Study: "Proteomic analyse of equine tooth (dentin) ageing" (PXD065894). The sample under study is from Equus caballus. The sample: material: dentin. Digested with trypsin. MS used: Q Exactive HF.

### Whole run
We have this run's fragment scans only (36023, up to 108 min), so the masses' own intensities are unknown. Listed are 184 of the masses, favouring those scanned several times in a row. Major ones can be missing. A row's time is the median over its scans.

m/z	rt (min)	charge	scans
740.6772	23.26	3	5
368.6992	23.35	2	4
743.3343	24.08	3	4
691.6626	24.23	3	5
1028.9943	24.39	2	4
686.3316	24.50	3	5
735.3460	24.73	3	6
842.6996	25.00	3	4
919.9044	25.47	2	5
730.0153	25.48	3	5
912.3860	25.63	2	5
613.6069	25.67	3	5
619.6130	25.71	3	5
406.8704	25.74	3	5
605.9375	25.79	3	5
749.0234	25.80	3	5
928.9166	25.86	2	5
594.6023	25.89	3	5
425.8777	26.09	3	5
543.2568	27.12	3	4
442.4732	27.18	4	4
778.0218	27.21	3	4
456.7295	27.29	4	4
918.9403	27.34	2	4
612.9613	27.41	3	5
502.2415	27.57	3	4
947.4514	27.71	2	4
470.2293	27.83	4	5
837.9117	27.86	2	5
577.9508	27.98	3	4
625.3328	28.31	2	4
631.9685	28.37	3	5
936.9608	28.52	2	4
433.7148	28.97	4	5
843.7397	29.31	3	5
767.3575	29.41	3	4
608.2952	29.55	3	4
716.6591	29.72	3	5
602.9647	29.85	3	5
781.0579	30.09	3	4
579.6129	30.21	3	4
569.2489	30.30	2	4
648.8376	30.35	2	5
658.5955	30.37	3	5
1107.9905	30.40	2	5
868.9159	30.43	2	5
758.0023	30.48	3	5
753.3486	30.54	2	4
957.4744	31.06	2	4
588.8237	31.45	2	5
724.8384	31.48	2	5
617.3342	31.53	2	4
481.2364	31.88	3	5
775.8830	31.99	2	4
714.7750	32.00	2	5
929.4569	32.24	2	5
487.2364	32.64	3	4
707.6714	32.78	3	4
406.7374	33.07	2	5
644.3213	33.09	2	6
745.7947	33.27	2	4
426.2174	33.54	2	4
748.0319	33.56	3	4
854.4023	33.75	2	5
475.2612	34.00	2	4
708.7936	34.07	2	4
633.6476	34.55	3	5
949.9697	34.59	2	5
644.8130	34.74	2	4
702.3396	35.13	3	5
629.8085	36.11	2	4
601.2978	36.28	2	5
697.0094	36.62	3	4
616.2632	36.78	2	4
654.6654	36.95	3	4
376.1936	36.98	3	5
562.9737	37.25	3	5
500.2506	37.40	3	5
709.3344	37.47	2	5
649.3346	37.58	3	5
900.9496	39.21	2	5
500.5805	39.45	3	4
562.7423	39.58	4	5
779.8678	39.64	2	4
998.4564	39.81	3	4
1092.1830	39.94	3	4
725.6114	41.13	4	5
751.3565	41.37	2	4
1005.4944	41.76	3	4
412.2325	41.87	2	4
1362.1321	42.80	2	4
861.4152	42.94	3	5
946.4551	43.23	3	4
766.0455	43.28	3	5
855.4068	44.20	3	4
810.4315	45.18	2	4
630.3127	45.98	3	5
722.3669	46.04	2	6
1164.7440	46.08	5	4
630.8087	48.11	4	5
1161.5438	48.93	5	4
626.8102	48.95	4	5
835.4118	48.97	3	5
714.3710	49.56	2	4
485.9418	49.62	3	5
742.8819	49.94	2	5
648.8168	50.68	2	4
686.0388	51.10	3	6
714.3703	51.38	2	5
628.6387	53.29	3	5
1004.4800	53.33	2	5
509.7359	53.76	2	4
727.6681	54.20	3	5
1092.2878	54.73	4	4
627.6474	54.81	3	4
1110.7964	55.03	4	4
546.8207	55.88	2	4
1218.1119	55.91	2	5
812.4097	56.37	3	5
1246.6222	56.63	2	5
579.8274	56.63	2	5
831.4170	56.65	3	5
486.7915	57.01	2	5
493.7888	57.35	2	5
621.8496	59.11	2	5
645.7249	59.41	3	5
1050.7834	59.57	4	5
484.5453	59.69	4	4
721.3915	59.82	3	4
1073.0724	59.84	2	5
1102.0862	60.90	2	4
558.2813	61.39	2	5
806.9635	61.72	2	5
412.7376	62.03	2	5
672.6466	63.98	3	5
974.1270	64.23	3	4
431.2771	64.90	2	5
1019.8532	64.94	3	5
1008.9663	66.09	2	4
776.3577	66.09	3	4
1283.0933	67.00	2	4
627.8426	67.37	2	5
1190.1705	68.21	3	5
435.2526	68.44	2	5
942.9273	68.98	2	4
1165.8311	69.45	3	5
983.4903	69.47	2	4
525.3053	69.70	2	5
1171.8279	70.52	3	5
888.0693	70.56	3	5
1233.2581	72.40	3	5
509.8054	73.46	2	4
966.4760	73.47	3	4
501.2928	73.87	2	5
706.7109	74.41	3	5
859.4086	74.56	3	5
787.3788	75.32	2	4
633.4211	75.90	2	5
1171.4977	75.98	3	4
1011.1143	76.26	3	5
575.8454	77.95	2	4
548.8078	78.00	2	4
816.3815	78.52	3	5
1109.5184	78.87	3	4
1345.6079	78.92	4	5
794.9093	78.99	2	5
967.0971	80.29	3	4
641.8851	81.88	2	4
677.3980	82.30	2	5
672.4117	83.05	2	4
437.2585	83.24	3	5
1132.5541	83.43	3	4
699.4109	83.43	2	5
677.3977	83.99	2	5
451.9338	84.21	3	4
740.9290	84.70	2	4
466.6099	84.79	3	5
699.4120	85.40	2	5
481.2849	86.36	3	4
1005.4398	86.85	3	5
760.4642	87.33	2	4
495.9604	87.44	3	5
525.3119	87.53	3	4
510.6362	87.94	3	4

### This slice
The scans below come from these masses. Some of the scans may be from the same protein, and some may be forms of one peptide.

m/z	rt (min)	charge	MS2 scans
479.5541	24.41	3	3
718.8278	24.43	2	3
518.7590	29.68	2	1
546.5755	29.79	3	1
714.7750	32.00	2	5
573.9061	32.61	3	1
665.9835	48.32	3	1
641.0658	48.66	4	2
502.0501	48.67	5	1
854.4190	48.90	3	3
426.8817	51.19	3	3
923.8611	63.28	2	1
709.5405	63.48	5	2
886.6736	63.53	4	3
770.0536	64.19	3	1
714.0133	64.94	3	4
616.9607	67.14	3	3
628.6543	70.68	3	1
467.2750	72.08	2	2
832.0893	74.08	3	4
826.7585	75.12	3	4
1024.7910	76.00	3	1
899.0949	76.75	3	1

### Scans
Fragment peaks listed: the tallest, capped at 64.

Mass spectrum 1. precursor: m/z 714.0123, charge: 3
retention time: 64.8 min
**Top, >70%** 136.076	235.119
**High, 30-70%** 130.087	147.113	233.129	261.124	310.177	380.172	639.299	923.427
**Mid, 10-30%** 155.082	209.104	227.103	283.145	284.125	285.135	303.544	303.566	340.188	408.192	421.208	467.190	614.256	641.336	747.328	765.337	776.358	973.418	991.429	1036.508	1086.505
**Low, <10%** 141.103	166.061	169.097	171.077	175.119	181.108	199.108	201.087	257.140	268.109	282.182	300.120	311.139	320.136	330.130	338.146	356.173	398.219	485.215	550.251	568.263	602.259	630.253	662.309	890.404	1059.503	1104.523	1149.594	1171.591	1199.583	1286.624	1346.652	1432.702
Labelled peaks: y1-NH3+ = 130.09 | imm. Y = 136.08 | y1+ = 147.11 | GP internal = 155.08 | HA-CO internal = 181.11 | PE-CO internal = 199.11 | AE internal = 201.09 | HA internal = 209.10 | PE internal = 227.10 | PY-CO internal = 233.13 | b2+ = 235.12 | FH-CO internal = 257.14 | PY internal = 261.12 | YF-CO internal = 283.15 | GPE internal = 284.13 | FH internal = 285.14 | y2+ = 310.18 | YF internal = 311.14 | HAE-H2O internal = 320.14 | AEE internal = 330.13 | HAE internal = 338.15 | PEL internal = 340.19 | FHA internal = 356.17 | b3-H2O+ = 380.17 | LFH internal = 398.22 | PYF internal = 408.19 | y3-H2O+ = 421.21 | HAEE internal = 467.19 | FHAE internal = 485.22 | y4-H2O+ = 550.25 | y4+ = 568.26 | y5+ = 639.30 | b6-H2O+ = 747.33 | b6+ = 765.34 | y6+ = 776.36 | y7+ = 923.43 | b8-H2O+ = 973.42 | b8+ = 991.43 | y8+ = 1036.51 | b9-H2O+ = 1086.51 | b9+ = 1104.52 | y9+ = 1149.59 | b10-H2O+ = 1199.58 | b11-H2O+ = 1346.65 | y12+ = 1432.70
Ranked matches:
1. HPYFYGPELLFHAEEYK, 0.99
Source protein: Albumin (ALB, P35747)

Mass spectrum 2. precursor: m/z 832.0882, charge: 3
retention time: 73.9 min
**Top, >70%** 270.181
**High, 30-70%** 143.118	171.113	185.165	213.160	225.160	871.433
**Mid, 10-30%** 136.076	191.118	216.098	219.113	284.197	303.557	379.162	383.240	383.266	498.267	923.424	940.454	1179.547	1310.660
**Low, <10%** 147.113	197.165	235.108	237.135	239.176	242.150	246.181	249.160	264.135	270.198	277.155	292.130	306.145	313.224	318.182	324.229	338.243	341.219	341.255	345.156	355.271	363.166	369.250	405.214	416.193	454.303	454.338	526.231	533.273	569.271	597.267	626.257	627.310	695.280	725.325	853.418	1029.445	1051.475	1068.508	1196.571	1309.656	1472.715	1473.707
Labelled peaks: -
Ranked matches: no peptide assigned

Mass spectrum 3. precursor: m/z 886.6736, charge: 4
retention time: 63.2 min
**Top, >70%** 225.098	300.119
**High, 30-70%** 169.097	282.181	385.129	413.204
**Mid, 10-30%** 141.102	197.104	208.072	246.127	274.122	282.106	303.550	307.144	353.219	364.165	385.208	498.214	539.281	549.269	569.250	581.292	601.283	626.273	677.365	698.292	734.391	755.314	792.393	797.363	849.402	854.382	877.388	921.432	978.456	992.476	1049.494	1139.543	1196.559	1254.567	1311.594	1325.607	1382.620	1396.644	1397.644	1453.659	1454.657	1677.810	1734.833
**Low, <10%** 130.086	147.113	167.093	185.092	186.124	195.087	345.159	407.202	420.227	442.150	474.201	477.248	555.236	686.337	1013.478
Labelled peaks: -
Ranked matches: not identified

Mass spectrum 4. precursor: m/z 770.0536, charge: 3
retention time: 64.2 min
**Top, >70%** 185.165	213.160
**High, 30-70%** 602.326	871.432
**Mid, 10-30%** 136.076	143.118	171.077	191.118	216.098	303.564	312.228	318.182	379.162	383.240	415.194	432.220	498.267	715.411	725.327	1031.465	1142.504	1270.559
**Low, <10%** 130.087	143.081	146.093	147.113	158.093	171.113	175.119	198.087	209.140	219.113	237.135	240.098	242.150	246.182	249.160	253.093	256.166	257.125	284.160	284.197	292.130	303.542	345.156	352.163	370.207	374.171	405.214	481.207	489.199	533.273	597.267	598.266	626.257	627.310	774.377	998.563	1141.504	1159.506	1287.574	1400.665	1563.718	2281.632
Labelled peaks: y1-NH3+ = 130.09 | imm. Y = 136.08 | VA-CO internal = 143.12 | y1+ = 147.11 | VA internal = 171.11 | a2+ = 185.17 | AF-CO internal = 191.12 | SQ-H2O internal = 198.09 | HV-CO internal = 209.14 | b2+ = 213.16 | SQ internal = 216.10 | AF internal = 219.11 | HV internal = 237.14 | LQ internal = 242.15 | y2+ = 246.18 | DH internal = 253.09 | QQ internal = 257.13 | LVA internal = 284.20 | QY internal = 292.13 | b3+ = 312.23 | VAF internal = 318.18 | DHV internal = 352.16 | LQQ internal = 370.21 | PFE internal = 374.17 | SQY internal = 379.16 | y3+ = 383.24 | QYL internal = 405.21 | EDHV internal = 481.21 | PFED internal = 489.20 | y4+ = 498.27 | QYLQ internal = 533.27 | PFEDH internal = 626.26 | y5+ = 627.31 | PFEDHV internal = 725.33 | y6+ = 774.38 | y7+ = 871.43 | y8+ = 1031.47 | y9-H2O+ = 1141.50 | y9-NH3+ = 1142.50 | y10-NH3+ = 1270.56 | y10+ = 1287.57 | y11+ = 1400.67 | y12+ = 1563.72
Ranked matches:
1. VLVAFSQYLQQC[+57.0215]PFEDHVK, 0.99
Source protein: Albumin (ALB, P35747)

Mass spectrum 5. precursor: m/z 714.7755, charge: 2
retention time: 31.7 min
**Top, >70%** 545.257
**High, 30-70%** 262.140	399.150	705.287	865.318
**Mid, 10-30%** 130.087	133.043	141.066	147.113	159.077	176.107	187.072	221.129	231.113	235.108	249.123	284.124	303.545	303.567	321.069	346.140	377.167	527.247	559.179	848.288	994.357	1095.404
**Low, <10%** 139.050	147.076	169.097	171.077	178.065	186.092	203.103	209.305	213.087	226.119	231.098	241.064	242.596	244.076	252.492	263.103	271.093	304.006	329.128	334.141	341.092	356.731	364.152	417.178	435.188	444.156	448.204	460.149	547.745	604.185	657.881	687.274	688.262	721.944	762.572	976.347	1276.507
Labelled peaks: y1-NH3+ = 130.09 | imm. C(cam) = 133.04 | y1+ = 147.11 | a2+ = 159.08 | PA internal = 169.10 | b2+ = 187.07 | TE-CO internal = 203.10 | TE-H2O internal = 213.09 | FT-CO internal = 221.13 | TE internal = 231.10 | FT-H2O internal = 231.11 | DF-CO internal = 235.11 | FT internal = 249.12 | y2+ = 262.14 | DF internal = 263.10 | PAD internal = 284.12 | C[+57.0215]C[+57.0215] internal = 321.07 | C[+57.0215]PA internal = 329.13 | b3+ = 334.14 | DFT-H2O internal = 346.14 | DFT internal = 364.15 | y3+ = 377.17 | PADD internal = 399.15 | b4-H2O+ = 417.18 | b4+ = 435.19 | C[+57.0215]PAD internal = 444.16 | y4+ = 448.20 | y5-H2O+ = 527.25 | y5+ = 545.26 | y6-H2O+ = 687.27 | y6-NH3+ = 688.26 | y6+ = 705.29 | y7-NH3+ = 848.29 | y7+ = 865.32 | y8-H2O+ = 976.35 | y8+ = 994.36 | y9+ = 1095.40
Ranked matches:
1. ADFTEC[+57.0215]C[+57.0215]PADDK, 0.99
Source protein: Albumin (ALB, P35747)

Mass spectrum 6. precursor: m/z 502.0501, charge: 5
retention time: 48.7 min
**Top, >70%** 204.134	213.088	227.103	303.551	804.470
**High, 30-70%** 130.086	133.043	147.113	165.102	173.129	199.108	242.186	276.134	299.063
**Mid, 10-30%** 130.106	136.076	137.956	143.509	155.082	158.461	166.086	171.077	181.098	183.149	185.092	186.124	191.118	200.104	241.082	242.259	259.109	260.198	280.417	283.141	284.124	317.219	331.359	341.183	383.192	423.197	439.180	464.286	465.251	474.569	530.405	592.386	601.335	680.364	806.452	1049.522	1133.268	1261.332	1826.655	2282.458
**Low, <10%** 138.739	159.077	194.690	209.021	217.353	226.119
Labelled peaks: y1-NH3+ = 130.09 | imm. C(cam) = 133.04 | y1+ = 147.11 | y2-H2O+ = 186.12 | y2+ = 204.13 | b2+ = 242.19 | PDA internal = 284.12 | y3+ = 317.22 | PDK internal = 341.18 | PEPD internal = 439.18 | y4+ = 464.29 | y5+ = 592.39 | PDKFL internal = 601.34 | b6+ = 680.36 | y7+ = 804.47
Ranked matches:
1. LKPEPDAQC[+57.0215]AAFQEDPDKFLGK as its M+2 isotope, 0.90
Source protein: Albumin (ALB, P35747)

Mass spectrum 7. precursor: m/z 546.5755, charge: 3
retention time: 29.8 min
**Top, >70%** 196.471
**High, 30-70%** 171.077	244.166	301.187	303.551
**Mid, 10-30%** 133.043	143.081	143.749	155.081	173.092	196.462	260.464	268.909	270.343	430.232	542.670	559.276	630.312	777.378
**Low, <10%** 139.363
Labelled peaks: imm. C(cam) = 133.04 | y2+ = 244.17 | y3+ = 301.19 | y4+ = 430.23 | y5+ = 559.28 | y6+ = 630.31 | y7+ = 777.38
Ranked matches:
1. GAEDKEAC[+57.0215]FAEEGPK, 0.90
Source protein: a variant or close relative of Albumin (ALB, P35747)

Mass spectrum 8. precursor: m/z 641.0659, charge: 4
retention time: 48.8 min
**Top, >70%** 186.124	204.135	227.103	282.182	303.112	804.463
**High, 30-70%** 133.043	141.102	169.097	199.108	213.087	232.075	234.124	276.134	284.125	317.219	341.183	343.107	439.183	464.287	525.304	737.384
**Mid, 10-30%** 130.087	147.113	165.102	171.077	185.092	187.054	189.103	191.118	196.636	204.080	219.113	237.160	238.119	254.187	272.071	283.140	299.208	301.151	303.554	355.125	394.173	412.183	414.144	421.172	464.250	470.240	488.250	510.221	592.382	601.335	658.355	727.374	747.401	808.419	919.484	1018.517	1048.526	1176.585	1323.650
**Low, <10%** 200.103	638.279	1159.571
Labelled peaks: y1-NH3+ = 130.09 | imm. C(cam) = 133.04 | b2-H2O++ = 141.10 | y1+ = 147.11 | y2-H2O+ = 186.12 | y2+ = 204.14 | b2-NH3+ = 282.18 | PDA internal = 284.13 | b2+ = 299.21 | C[+57.0215]AA internal = 303.11 | y3+ = 317.22 | PDK internal = 341.18 | PDAQ internal = 412.18 | PEPD internal = 439.18 | y4+ = 464.29 | PDKF internal = 488.25 | PEPDA internal = 510.22 | b4+ = 525.30 | y5+ = 592.38 | PDKFL internal = 601.34 | PEPDAQ internal = 638.28 | PDKFLG internal = 658.36 | b6+ = 737.38 | y7+ = 804.46 | b7+ = 808.42 | y8+ = 919.48 | y9+ = 1048.53 | y10-NH3+ = 1159.57 | y10+ = 1176.59 | y11+ = 1323.65
Ranked matches:
1. [+57.0215]-LKPEPDAQC[+57.0215]AAFQEDPDKFLGK, 0.70
2. another sequence or form, 0.30
Source protein: Albumin (ALB, P35747), if the peptide is right

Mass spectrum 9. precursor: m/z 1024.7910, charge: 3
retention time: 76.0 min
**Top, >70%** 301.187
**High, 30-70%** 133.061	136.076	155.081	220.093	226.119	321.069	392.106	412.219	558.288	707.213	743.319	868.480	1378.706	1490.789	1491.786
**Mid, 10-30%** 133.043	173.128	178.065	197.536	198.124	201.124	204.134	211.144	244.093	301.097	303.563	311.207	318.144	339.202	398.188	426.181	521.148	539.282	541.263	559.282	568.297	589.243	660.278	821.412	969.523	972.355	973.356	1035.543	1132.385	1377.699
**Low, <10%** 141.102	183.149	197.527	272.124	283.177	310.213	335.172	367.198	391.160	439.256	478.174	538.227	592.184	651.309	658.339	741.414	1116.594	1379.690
Labelled peaks: -
Ranked matches: no reliable match

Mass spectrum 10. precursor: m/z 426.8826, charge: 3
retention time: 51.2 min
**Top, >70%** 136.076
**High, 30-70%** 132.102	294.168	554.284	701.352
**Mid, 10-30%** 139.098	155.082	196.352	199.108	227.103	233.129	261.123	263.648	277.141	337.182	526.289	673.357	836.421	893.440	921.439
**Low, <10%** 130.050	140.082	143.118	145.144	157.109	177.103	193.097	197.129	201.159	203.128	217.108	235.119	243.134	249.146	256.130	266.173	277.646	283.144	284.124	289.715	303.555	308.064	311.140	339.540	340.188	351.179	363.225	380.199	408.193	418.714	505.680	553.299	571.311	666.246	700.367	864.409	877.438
Labelled peaks: y1+ = 132.10 | imm. Y = 136.08 | GP internal = 155.08 | PE-CO internal = 199.11 | PE internal = 227.10 | PY-CO internal = 233.13 | HP internal = 235.12 | y2-H2O+ = 243.13 | PY internal = 261.12 | a2+ = 266.17 | b2-NH3+ = 277.14 | b4++ = 277.65 | YF-CO internal = 283.14 | GPE internal = 284.12 | b2+ = 294.17 | YF internal = 311.14 | y3-H2O+ = 340.19 | b5++ = 351.18 | a3+ = 363.23 | PYF internal = 408.19 | a4+ = 526.29 | b4+ = 554.28 | a5+ = 673.36 | b5+ = 701.35 | a6+ = 836.42 | b6+ = 864.41 | a7+ = 893.44 | b7+ = 921.44
Ranked matches:
1. RHPYFYGPEL, 0.99
Source protein: Albumin (ALB, P35747)

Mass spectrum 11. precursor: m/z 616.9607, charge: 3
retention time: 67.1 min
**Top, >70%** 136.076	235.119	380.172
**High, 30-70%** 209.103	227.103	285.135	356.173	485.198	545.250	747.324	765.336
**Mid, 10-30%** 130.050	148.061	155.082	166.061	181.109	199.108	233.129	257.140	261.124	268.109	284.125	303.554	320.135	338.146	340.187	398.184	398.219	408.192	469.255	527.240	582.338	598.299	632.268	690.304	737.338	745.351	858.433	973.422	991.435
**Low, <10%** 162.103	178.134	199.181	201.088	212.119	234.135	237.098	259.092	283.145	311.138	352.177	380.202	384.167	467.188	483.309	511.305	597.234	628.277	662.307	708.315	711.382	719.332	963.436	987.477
Relative to scan 1, the neutral mass is about 291.15 Da lighter. Recurring here: that scan's b2+, b6+ and b8+. Shifted by that mass: scan 1's y6+ to 485.20 (y4+ here), y7+ to 632.27 (y5+ here), y8+ to 745.35 (y6+ here), y9+ to 858.43 (y7+ here).
Labelled peaks: y1-H2O+ = 130.05 | imm. Y = 136.08 | y1+ = 148.06 | GP internal = 155.08 | HA-CO internal = 181.11 | PE-CO internal = 199.11 | AE internal = 201.09 | HA internal = 209.10 | PE internal = 227.10 | PY-CO internal = 233.13 | b2+ = 235.12 | FH-CO internal = 257.14 | y2-H2O+ = 259.09 | PY internal = 261.12 | YF-CO internal = 283.15 | GPE internal = 284.13 | FH internal = 285.14 | YF internal = 311.14 | HAE-H2O internal = 320.14 | HAE internal = 338.15 | PEL internal = 340.19 | FHA internal = 356.17 | b3-H2O+ = 380.17 | b3+ = 398.18 | LFH internal = 398.22 | PYF internal = 408.19 | y4-H2O+ = 467.19 | LFHA internal = 469.26 | y4+ = 485.20 | LLFH internal = 511.31 | b4-H2O+ = 527.24 | b4+ = 545.25 | PYFYG internal = 628.28 | y5+ = 632.27 | b5-H2O+ = 690.30 | b5+ = 708.32 | a6+ = 737.34 | y6+ = 745.35 | b6-H2O+ = 747.32 | b6+ = 765.34 | y7+ = 858.43 | a8+ = 963.44 | b8-H2O+ = 973.42 | y8+ = 987.48 | b8+ = 991.44
Ranked matches:
1. HPYFYGPELLFHAEE, 0.99
Source protein: Albumin (ALB, P35747)

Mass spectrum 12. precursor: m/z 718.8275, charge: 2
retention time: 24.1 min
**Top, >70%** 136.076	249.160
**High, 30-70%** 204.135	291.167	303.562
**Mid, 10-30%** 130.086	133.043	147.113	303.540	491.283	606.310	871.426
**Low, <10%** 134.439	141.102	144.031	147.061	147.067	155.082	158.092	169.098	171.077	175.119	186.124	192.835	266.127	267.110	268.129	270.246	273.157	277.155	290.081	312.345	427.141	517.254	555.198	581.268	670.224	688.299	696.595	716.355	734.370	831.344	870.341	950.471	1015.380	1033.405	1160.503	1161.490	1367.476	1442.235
Labelled peaks: y1-NH3+ = 130.09 | imm. C(cam) = 133.04 | imm. Y = 136.08 | y1+ = 147.11 | y2-H2O+ = 186.12 | y2+ = 204.14 | a2+ = 249.16 | HQ internal = 266.13 | EH internal = 267.11 | y3-H2O+ = 273.16 | b2+ = 277.16 | C[+57.0215]E internal = 290.08 | y3+ = 291.17 | C[+57.0215]EH internal = 427.14 | y5+ = 491.28 | C[+57.0215]EHQ internal = 555.20 | y6+ = 606.31 | y7-H2O+ = 716.36 | y7+ = 734.37 | b6+ = 831.34 | y8+ = 871.43 | b8+ = 1033.41 | y10+ = 1160.50
Ranked matches:
1. YIC[+57.0215]EHQDSISGK, 0.99
Source protein: Albumin (ALB, P35747)

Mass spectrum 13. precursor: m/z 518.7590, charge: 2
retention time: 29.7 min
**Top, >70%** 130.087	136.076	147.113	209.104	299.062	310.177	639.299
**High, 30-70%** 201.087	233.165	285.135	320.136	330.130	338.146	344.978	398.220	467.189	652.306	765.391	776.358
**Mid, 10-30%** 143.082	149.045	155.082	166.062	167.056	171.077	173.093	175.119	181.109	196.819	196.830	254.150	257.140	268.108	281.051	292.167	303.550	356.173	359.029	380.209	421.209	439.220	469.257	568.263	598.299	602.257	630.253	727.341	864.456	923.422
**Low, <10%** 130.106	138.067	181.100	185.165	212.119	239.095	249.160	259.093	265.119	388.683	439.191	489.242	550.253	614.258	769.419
Relative to scan 1, the neutral mass is about 1103.51 Da lighter. Shared peaks include scan 1's y1+, y2+, y4+, y5+, y6+ and y7+.
Labelled peaks: y1-NH3+ = 130.09 | imm. Y = 136.08 | y1+ = 147.11 | AE-CO internal = 173.09 | HA-CO internal = 181.11 | AE internal = 201.09 | HA internal = 209.10 | a2+ = 233.17 | FH-CO internal = 257.14 | EE internal = 259.09 | FH internal = 285.14 | y2-H2O+ = 292.17 | y2+ = 310.18 | HAE-H2O internal = 320.14 | AEE internal = 330.13 | HAE internal = 338.15 | FHA internal = 356.17 | b3-H2O+ = 380.21 | y6++ = 388.68 | b3+ = 398.22 | y3-H2O+ = 421.21 | y3+ = 439.22 | HAEE internal = 467.19 | b4+ = 469.26 | y4-H2O+ = 550.25 | y4+ = 568.26 | b5+ = 598.30 | y5+ = 639.30 | b6+ = 727.34 | y6+ = 776.36 | y7+ = 923.42
Ranked matches:
1. LFHAEEYK, 0.99
Source protein: Albumin (ALB, P35747)

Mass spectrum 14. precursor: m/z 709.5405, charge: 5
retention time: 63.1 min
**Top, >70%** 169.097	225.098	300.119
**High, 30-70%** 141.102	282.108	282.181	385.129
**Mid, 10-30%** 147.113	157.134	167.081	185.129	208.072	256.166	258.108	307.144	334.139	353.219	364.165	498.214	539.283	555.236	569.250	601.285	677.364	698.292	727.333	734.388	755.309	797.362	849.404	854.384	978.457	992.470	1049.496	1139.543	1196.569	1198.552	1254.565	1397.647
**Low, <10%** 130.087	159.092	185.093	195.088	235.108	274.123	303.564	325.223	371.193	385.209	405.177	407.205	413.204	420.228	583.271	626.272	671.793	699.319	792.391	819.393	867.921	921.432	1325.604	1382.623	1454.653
Labelled peaks: y1-NH3+ = 130.09 | y1+ = 147.11 | b2+ = 225.10 | ALA internal = 256.17 | AAD internal = 258.11 | PSD-H2O internal = 282.11 | LPA internal = 282.18 | PSD internal = 300.12 | y2+ = 307.14 | ADF internal = 334.14 | PALA internal = 353.22 | LAAD internal = 371.19 | b3+ = 385.13 | FAE[+57.0215] internal = 405.18 | DLPS internal = 413.20 | y3+ = 420.23 | b4+ = 498.21 | PALAAD internal = 539.28 | b5+ = 569.25 | y5+ = 677.36 | b6+ = 698.29 | b12++ = 699.32 | y12++ = 727.33 | y6+ = 792.39 | b7+ = 797.36 | y14++ = 819.39 | y15++ = 867.92 | y7+ = 978.46 | y26+++ = 992.47 | y8+ = 1049.50 | y9+ = 1196.57 | y11+ = 1382.62 | b12+ = 1397.65
Ranked matches:
1. SHC[+57.0215]IAEVKEDDLPSDLPALAADFAE[+57.0215]DKEIC[+57.0215]K, 0.25
2. SHC[+57.0215]IAEVKEDDLPSDLPALAADFAEDKE[+57.0215]IC[+57.0215]K, 0.15
3. SHC[+57.0215]IAEVKEDDLPSDLPALAADFAEDK[+57.0215]EIC[+57.0215]K, 0.15
4. SHC[+57.0215]IAEVKEDDLPSDLPALAAD[+57.0215]FAEDKEIC[+57.0215]K, 0.05
5. another sequence or form, 0.40
Same sequence; the site is what is uncertain.
Source protein: Albumin (ALB, P35747), if the peptide is right

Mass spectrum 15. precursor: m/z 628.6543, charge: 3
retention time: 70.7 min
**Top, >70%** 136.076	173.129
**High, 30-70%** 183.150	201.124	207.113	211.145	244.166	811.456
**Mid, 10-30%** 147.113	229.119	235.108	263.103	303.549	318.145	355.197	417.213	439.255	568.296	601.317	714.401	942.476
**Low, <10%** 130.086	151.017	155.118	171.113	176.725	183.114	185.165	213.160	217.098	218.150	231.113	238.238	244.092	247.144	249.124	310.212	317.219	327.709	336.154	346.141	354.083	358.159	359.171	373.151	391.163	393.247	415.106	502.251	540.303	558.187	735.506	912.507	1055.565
Labelled peaks: y1-NH3+ = 130.09 | imm. Y = 136.08 | y1+ = 147.11 | TV-CO internal = 173.13 | TV-H2O internal = 183.11 | PL-CO internal = 183.15 | LV-CO internal = 185.17 | TV internal = 201.12 | a2+ = 207.11 | PL internal = 211.15 | LV internal = 213.16 | b2-H2O+ = 217.10 | VE internal = 229.12 | FT-H2O internal = 231.11 | b2+ = 235.11 | DQ internal = 244.09 | y2+ = 244.17 | VF internal = 247.14 | FT internal = 249.12 | FD internal = 263.10 | PLV internal = 310.21 | b3-H2O+ = 318.15 | b3+ = 336.15 | y3-H2O+ = 355.20 | VEE internal = 358.16 | FDQ internal = 391.16 | b4-H2O+ = 417.21 | PLVE internal = 439.26 | y4+ = 502.25 | PLVEE internal = 568.30 | y5+ = 601.32 | y6+ = 714.40 | y7+ = 811.46 | y8+ = 912.51 | p++ = 942.48
Ranked matches:
1. YATVFDQFTPLVEEPK, 0.99
Source protein: a variant or close relative of Albumin (ALB, P35747)

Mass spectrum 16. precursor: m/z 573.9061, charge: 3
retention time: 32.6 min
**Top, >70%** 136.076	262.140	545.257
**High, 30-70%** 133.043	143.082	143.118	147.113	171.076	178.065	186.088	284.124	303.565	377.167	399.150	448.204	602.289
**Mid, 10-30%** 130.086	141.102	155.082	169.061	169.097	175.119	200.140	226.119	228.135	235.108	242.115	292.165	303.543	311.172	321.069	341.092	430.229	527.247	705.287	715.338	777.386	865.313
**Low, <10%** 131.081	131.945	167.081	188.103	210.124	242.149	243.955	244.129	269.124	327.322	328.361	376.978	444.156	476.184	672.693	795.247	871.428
Relative to scan 5, the neutral mass is about 291.16 Da heavier. Shared peaks include that scan's y1+, y2+, y3+, y4+, y5+, y6+ and y7+.
Labelled peaks: y1-NH3+ = 130.09 | imm. C(cam) = 133.04 | imm. Y = 136.08 | y1+ = 147.11 | y2-H2O+ = 244.13 | y2+ = 262.14 | PAD internal = 284.12 | b2+ = 292.17 | y3+ = 377.17 | PADD internal = 399.15 | C[+57.0215]PAD internal = 444.16 | y4+ = 448.20 | y5-H2O+ = 527.25 | y5+ = 545.26 | y6+ = 705.29 | y7+ = 865.31
Ranked matches:
1. YKADFTEC[+57.0215]C[+57.0215]PADDK, 0.99
Source protein: Albumin (ALB, P35747)

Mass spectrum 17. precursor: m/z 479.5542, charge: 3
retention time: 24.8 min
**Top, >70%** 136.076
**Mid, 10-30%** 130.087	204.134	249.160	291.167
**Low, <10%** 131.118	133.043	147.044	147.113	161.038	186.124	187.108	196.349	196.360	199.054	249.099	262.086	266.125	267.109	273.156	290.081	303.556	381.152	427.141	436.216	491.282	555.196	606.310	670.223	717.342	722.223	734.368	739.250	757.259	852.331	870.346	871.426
The same neutral mass as scan 12, in a different charge state. The peaks in common include that scan's y1+, y2+, y3+, y5+, y6+, y7+ and y8+.
Labelled peaks: y1-NH3+ = 130.09 | imm. C(cam) = 133.04 | imm. Y = 136.08 | y1+ = 147.11 | y2-H2O+ = 186.12 | y2-NH3+ = 187.11 | y2+ = 204.13 | EH-H2O internal = 249.10 | a2+ = 249.16 | C[+57.0215]E-CO internal = 262.09 | HQ internal = 266.13 | EH internal = 267.11 | y3-H2O+ = 273.16 | C[+57.0215]E internal = 290.08 | y3+ = 291.17 | HQD internal = 381.15 | C[+57.0215]EH internal = 427.14 | y8++ = 436.22 | y5+ = 491.28 | C[+57.0215]EHQ internal = 555.20 | y6+ = 606.31 | y7-NH3+ = 717.34 | y7+ = 734.37 | y8+ = 871.43
Ranked matches:
1. YIC[+57.0215]EHQDSISGK, 0.99
Source protein: Albumin (ALB, P35747)

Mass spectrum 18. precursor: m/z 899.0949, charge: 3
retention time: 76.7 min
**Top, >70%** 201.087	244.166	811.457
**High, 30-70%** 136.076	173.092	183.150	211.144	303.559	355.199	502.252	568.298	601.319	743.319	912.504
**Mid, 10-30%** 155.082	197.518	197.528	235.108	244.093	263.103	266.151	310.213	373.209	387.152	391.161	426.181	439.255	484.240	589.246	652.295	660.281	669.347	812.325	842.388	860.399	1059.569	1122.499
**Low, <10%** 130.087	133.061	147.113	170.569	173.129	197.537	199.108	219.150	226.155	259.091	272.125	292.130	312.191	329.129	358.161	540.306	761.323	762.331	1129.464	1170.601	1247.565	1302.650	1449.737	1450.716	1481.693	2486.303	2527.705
Relative to scan 15, the neutral mass is about 811.32 Da heavier. The peaks in common include that scan's y1+, y2+, y4+, y5+, y7+ and y8+.
Labelled peaks: y1-NH3+ = 130.09 | imm. Y = 136.08 | y1+ = 147.11 | a2+ = 173.09 | PL-CO internal = 183.15 | TP internal = 199.11 | b2+ = 201.09 | PL internal = 211.14 | y2-H2O+ = 226.16 | YA internal = 235.11 | DQ internal = 244.09 | y2+ = 244.17 | EE internal = 259.09 | FD internal = 263.10 | PPA internal = 266.15 | b3+ = 272.13 | PLV internal = 310.21 | TPL internal = 312.19 | PAC[+57.0215] internal = 329.13 | y3-H2O+ = 355.20 | VEE internal = 358.16 | y3+ = 373.21 | b4+ = 387.15 | FDQ internal = 391.16 | PPAC[+57.0215] internal = 426.18 | PLVE internal = 439.26 | y4-H2O+ = 484.24 | y4+ = 502.25 | PLVEE internal = 568.30 | PPAC[+57.0215]Y internal = 589.25 | y5+ = 601.32 | b7+ = 652.30 | PPAC[+57.0215]YA internal = 660.28 | y7+ = 811.46 | b8+ = 812.33 | y8+ = 912.50 | y9+ = 1059.57 | b11-H2O+ = 1129.46 | y10-NH3+ = 1170.60 | y11+ = 1302.65 | y12+ = 1449.74
Ranked matches:
1. AEADPPAC[+57.0215]YATVFDQFTPLVEEPK, 0.99
Source protein: a variant or close relative of Albumin (ALB, P35747)

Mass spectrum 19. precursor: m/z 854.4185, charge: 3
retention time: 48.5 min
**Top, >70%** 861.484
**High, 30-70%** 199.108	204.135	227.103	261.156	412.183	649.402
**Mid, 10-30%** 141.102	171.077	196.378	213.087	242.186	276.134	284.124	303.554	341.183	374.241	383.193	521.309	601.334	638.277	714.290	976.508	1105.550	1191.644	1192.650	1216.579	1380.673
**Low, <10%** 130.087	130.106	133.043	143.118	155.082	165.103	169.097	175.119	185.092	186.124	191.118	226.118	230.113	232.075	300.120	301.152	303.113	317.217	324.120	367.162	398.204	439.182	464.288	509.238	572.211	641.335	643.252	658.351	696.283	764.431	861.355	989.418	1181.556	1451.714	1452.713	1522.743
Labelled peaks: imm. C(cam) = 133.04 | y1-H2O+ = 186.12 | y1+ = 204.14 | b2+ = 242.19 | y2+ = 261.16 | PDA internal = 284.12 | C[+57.0215]AA internal = 303.11 | PDK internal = 341.18 | y3+ = 374.24 | PDAQ internal = 412.18 | PEPD internal = 439.18 | y4+ = 521.31 | PDAQC[+57.0215] internal = 572.21 | PDKFL internal = 601.33 | PEPDAQ internal = 638.28 | PDAQC[+57.0215]A internal = 643.25 | y5+ = 649.40 | PDKFLG internal = 658.35 | y6+ = 764.43 | y7+ = 861.48 | y8+ = 976.51 | y9+ = 1105.55 | b11+ = 1181.56 | y10-NH3+ = 1216.58 | y11+ = 1380.67 | y12+ = 1451.71 | y12+ isotope = 1452.71 | y13+ = 1522.74
Ranked matches:
1. LKPEPDAQC[+57.0215]AAFQEDPDKFLGK[+57.0215], 0.50
2. LKPEPDAQC[+57.0215]AAFQEDPDK[+57.0215]FLGK, 0.20
3. another sequence or form, 0.30
Same sequence; the site is what is uncertain.
Source protein: Albumin (ALB, P35747), if the peptide is right

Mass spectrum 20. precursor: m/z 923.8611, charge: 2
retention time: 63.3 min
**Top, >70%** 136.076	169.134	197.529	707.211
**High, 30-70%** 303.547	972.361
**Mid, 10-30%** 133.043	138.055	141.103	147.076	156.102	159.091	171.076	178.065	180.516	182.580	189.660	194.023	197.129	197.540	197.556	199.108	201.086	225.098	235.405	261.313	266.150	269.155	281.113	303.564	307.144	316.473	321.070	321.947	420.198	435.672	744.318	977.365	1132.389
Labelled peaks: a1+ = 133.04 | imm. Y = 136.08 | PPA internal = 266.15 | y2+ = 281.11 | b2+ = 321.07 | b6+ = 707.21 | b9+ = 972.36 | b10+ = 1132.39
Ranked matches:
1. C[+57.0215]C[+57.0215]AEADPPAC[+57.0215]YATVFD, 0.80
2. another sequence or form, 0.20
Source protein: a variant or close relative of Albumin (ALB, P35747), if the peptide is right

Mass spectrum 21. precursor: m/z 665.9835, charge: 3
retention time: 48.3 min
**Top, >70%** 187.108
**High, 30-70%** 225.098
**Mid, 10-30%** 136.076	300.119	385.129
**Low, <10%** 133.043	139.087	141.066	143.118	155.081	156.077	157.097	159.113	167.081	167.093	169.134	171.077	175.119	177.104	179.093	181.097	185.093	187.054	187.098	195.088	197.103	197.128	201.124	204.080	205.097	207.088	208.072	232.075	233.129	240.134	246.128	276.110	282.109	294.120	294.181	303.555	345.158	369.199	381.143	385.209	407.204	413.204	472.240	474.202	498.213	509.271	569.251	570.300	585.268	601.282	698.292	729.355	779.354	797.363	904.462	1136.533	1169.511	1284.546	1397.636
Labelled peaks: imm. C(cam) = 133.04 | PS-CO internal = 157.10 | PS-H2O internal = 167.08 | PS internal = 185.09 | y2+ = 187.11 | a2+ = 197.10 | b2-H2O+ = 207.09 | b2+ = 225.10 | PSD-H2O internal = 282.11 | PSD internal = 300.12 | C[+57.0215]IA internal = 345.16 | b3+ = 385.13 | DLPS internal = 413.20 | VKED internal = 472.24 | C[+57.0215]IAE internal = 474.20 | b4+ = 498.21 | b5+ = 569.25 | b10++ = 585.27 | b6+ = 698.29 | b7-H2O+ = 779.35 | b7+ = 797.36 | b11+ = 1284.55 | b12+ = 1397.64
Ranked matches:
1. SHC[+57.0215]IAEVKEDDLPSDLPA, 0.99
Source protein: Albumin (ALB, P35747)

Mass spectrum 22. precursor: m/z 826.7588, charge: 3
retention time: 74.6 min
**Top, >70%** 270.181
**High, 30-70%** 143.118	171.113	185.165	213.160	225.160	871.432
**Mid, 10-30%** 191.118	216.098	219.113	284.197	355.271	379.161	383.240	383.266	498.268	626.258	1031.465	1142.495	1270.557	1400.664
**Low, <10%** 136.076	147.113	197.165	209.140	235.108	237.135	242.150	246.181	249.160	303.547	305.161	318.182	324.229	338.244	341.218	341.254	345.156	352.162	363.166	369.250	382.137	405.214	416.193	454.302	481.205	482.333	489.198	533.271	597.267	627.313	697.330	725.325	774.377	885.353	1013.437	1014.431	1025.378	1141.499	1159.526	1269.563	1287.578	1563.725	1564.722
Against scan 4, the neutral mass is about 170.12 Da heavier. Recurring here: scan 4's y4+, y5+, y6+, y7+, y8+, y10+, y11+ and y12+. Moved by the same mass: scan 4's b2+ to 383.27 (b4+ here), b3+ to 482.33 (b5+ here).
Labelled peaks: imm. Y = 136.08 | a2+ = 143.12 | y1+ = 147.11 | b2+ = 171.11 | LV-CO internal = 185.17 | AF-CO internal = 191.12 | HV-CO internal = 209.14 | LV internal = 213.16 | SQ internal = 216.10 | AF internal = 219.11 | FS internal = 235.11 | HV internal = 237.14 | LQ internal = 242.15 | y2+ = 246.18 | b3+ = 270.18 | LVA internal = 284.20 | VAF internal = 318.18 | FSQ-H2O internal = 345.16 | DHV internal = 352.16 | a4+ = 355.27 | FSQ internal = 363.17 | SQY internal = 379.16 | EDH internal = 382.14 | y3+ = 383.24 | b4+ = 383.27 | QYL internal = 405.21 | EDHV internal = 481.21 | b5+ = 482.33 | PFED internal = 489.20 | y4+ = 498.27 | QYLQ internal = 533.27 | PFEDH internal = 626.26 | y5+ = 627.31 | PFEDHV internal = 725.33 | y6+ = 774.38 | y7+ = 871.43 | y8-NH3+ = 1014.43 | y8+ = 1031.47 | y9-NH3+ = 1142.50 | y9+ = 1159.53 | y10-H2O+ = 1269.56 | y10-NH3+ = 1270.56 | y10+ = 1287.58 | y11+ = 1400.66 | y12+ = 1563.73 | y12+ isotope = 1564.72
Ranked matches:
1. GLVLVAFSQYLQQC[+57.0215]PFEDHVK, 0.99
Source protein: Albumin (ALB, P35747)

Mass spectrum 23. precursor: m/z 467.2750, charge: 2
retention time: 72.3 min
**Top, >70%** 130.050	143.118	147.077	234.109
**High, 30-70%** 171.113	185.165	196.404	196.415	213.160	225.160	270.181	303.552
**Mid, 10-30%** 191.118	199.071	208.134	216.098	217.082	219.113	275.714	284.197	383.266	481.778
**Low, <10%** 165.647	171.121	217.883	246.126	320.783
Relative to scan 22, this peptide measures about 1544.72 Da lighter. The peaks in common include scan 22's b2+, b3+ and b4+.
Labelled peaks: y1-NH3+ = 130.05 | a2+ = 143.12 | y1+ = 147.08 | b2+ = 171.11 | LV-CO internal = 185.17 | AF-CO internal = 191.12 | LV internal = 213.16 | y2-H2O+ = 216.10 | y2-NH3+ = 217.08 | AF internal = 219.11 | y2+ = 234.11 | b3+ = 270.18 | LVA internal = 284.20 | b4+ = 383.27
Ranked matches:
1. GLVLVAFSQ, 0.99
Source protein: Albumin (ALB, P35747)

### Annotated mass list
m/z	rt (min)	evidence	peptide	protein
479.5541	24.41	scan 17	YIC[+57.0215]EHQDSISGK	ALB
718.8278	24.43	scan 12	YIC[+57.0215]EHQDSISGK	ALB
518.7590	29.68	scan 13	LFHAEEYK	ALB
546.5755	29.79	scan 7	GAEDKEAC[+57.0215]FAEEGPK	a variant or close relative of ALB
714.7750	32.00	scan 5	ADFTEC[+57.0215]C[+57.0215]PADDK	ALB
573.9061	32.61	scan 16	YKADFTEC[+57.0215]C[+57.0215]PADDK	ALB
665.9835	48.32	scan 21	SHC[+57.0215]IAEVKEDDLPSDLPA	ALB
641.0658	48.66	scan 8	[+57.0215]-LKPEPDAQC[+57.0215]AAFQEDPDKFLGK (uncertain)	ALB, if the peptide is right
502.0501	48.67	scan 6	LKPEPDAQC[+57.0215]AAFQEDPDKFLGK as its M+2 isotope	ALB
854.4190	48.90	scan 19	LKPEPDAQC[+57.0215]AAFQEDPDKFLGK[+57.0215] (uncertain)	ALB, if the peptide is right
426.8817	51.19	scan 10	RHPYFYGPEL	ALB
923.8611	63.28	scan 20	C[+57.0215]C[+57.0215]AEADPPAC[+57.0215]YATVFD (uncertain)	a variant or close relative of ALB, if the peptide is right
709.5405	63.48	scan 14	SHC[+57.0215]IAEVKEDDLPSDLPALAADFAE[+57.0215]DKEIC[+57.0215]K (only a guess)	ALB, if the peptide is right
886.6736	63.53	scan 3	unknown	-
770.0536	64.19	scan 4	VLVAFSQYLQQC[+57.0215]PFEDHVK	ALB
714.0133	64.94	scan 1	HPYFYGPELLFHAEEYK	ALB
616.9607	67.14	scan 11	HPYFYGPELLFHAEE	ALB
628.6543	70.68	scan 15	YATVFDQFTPLVEEPK	a variant or close relative of ALB
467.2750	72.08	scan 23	GLVLVAFSQ	ALB
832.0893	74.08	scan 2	unknown	-
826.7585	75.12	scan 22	GLVLVAFSQYLQQC[+57.0215]PFEDHVK	ALB
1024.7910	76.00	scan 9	unknown	-
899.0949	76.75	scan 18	AEADPPAC[+57.0215]YATVFDQFTPLVEEPK	a variant or close relative of ALB

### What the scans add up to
- Scans 1, 4, 5, 6, 7, 10, 11, 12, 13, 15, 16, 17, 18, 21, 22 and 23: 15 peptides of Albumin (ALB, P35747) or of its close relatives. Scans 8, 14, 19 and 20 may belong here too.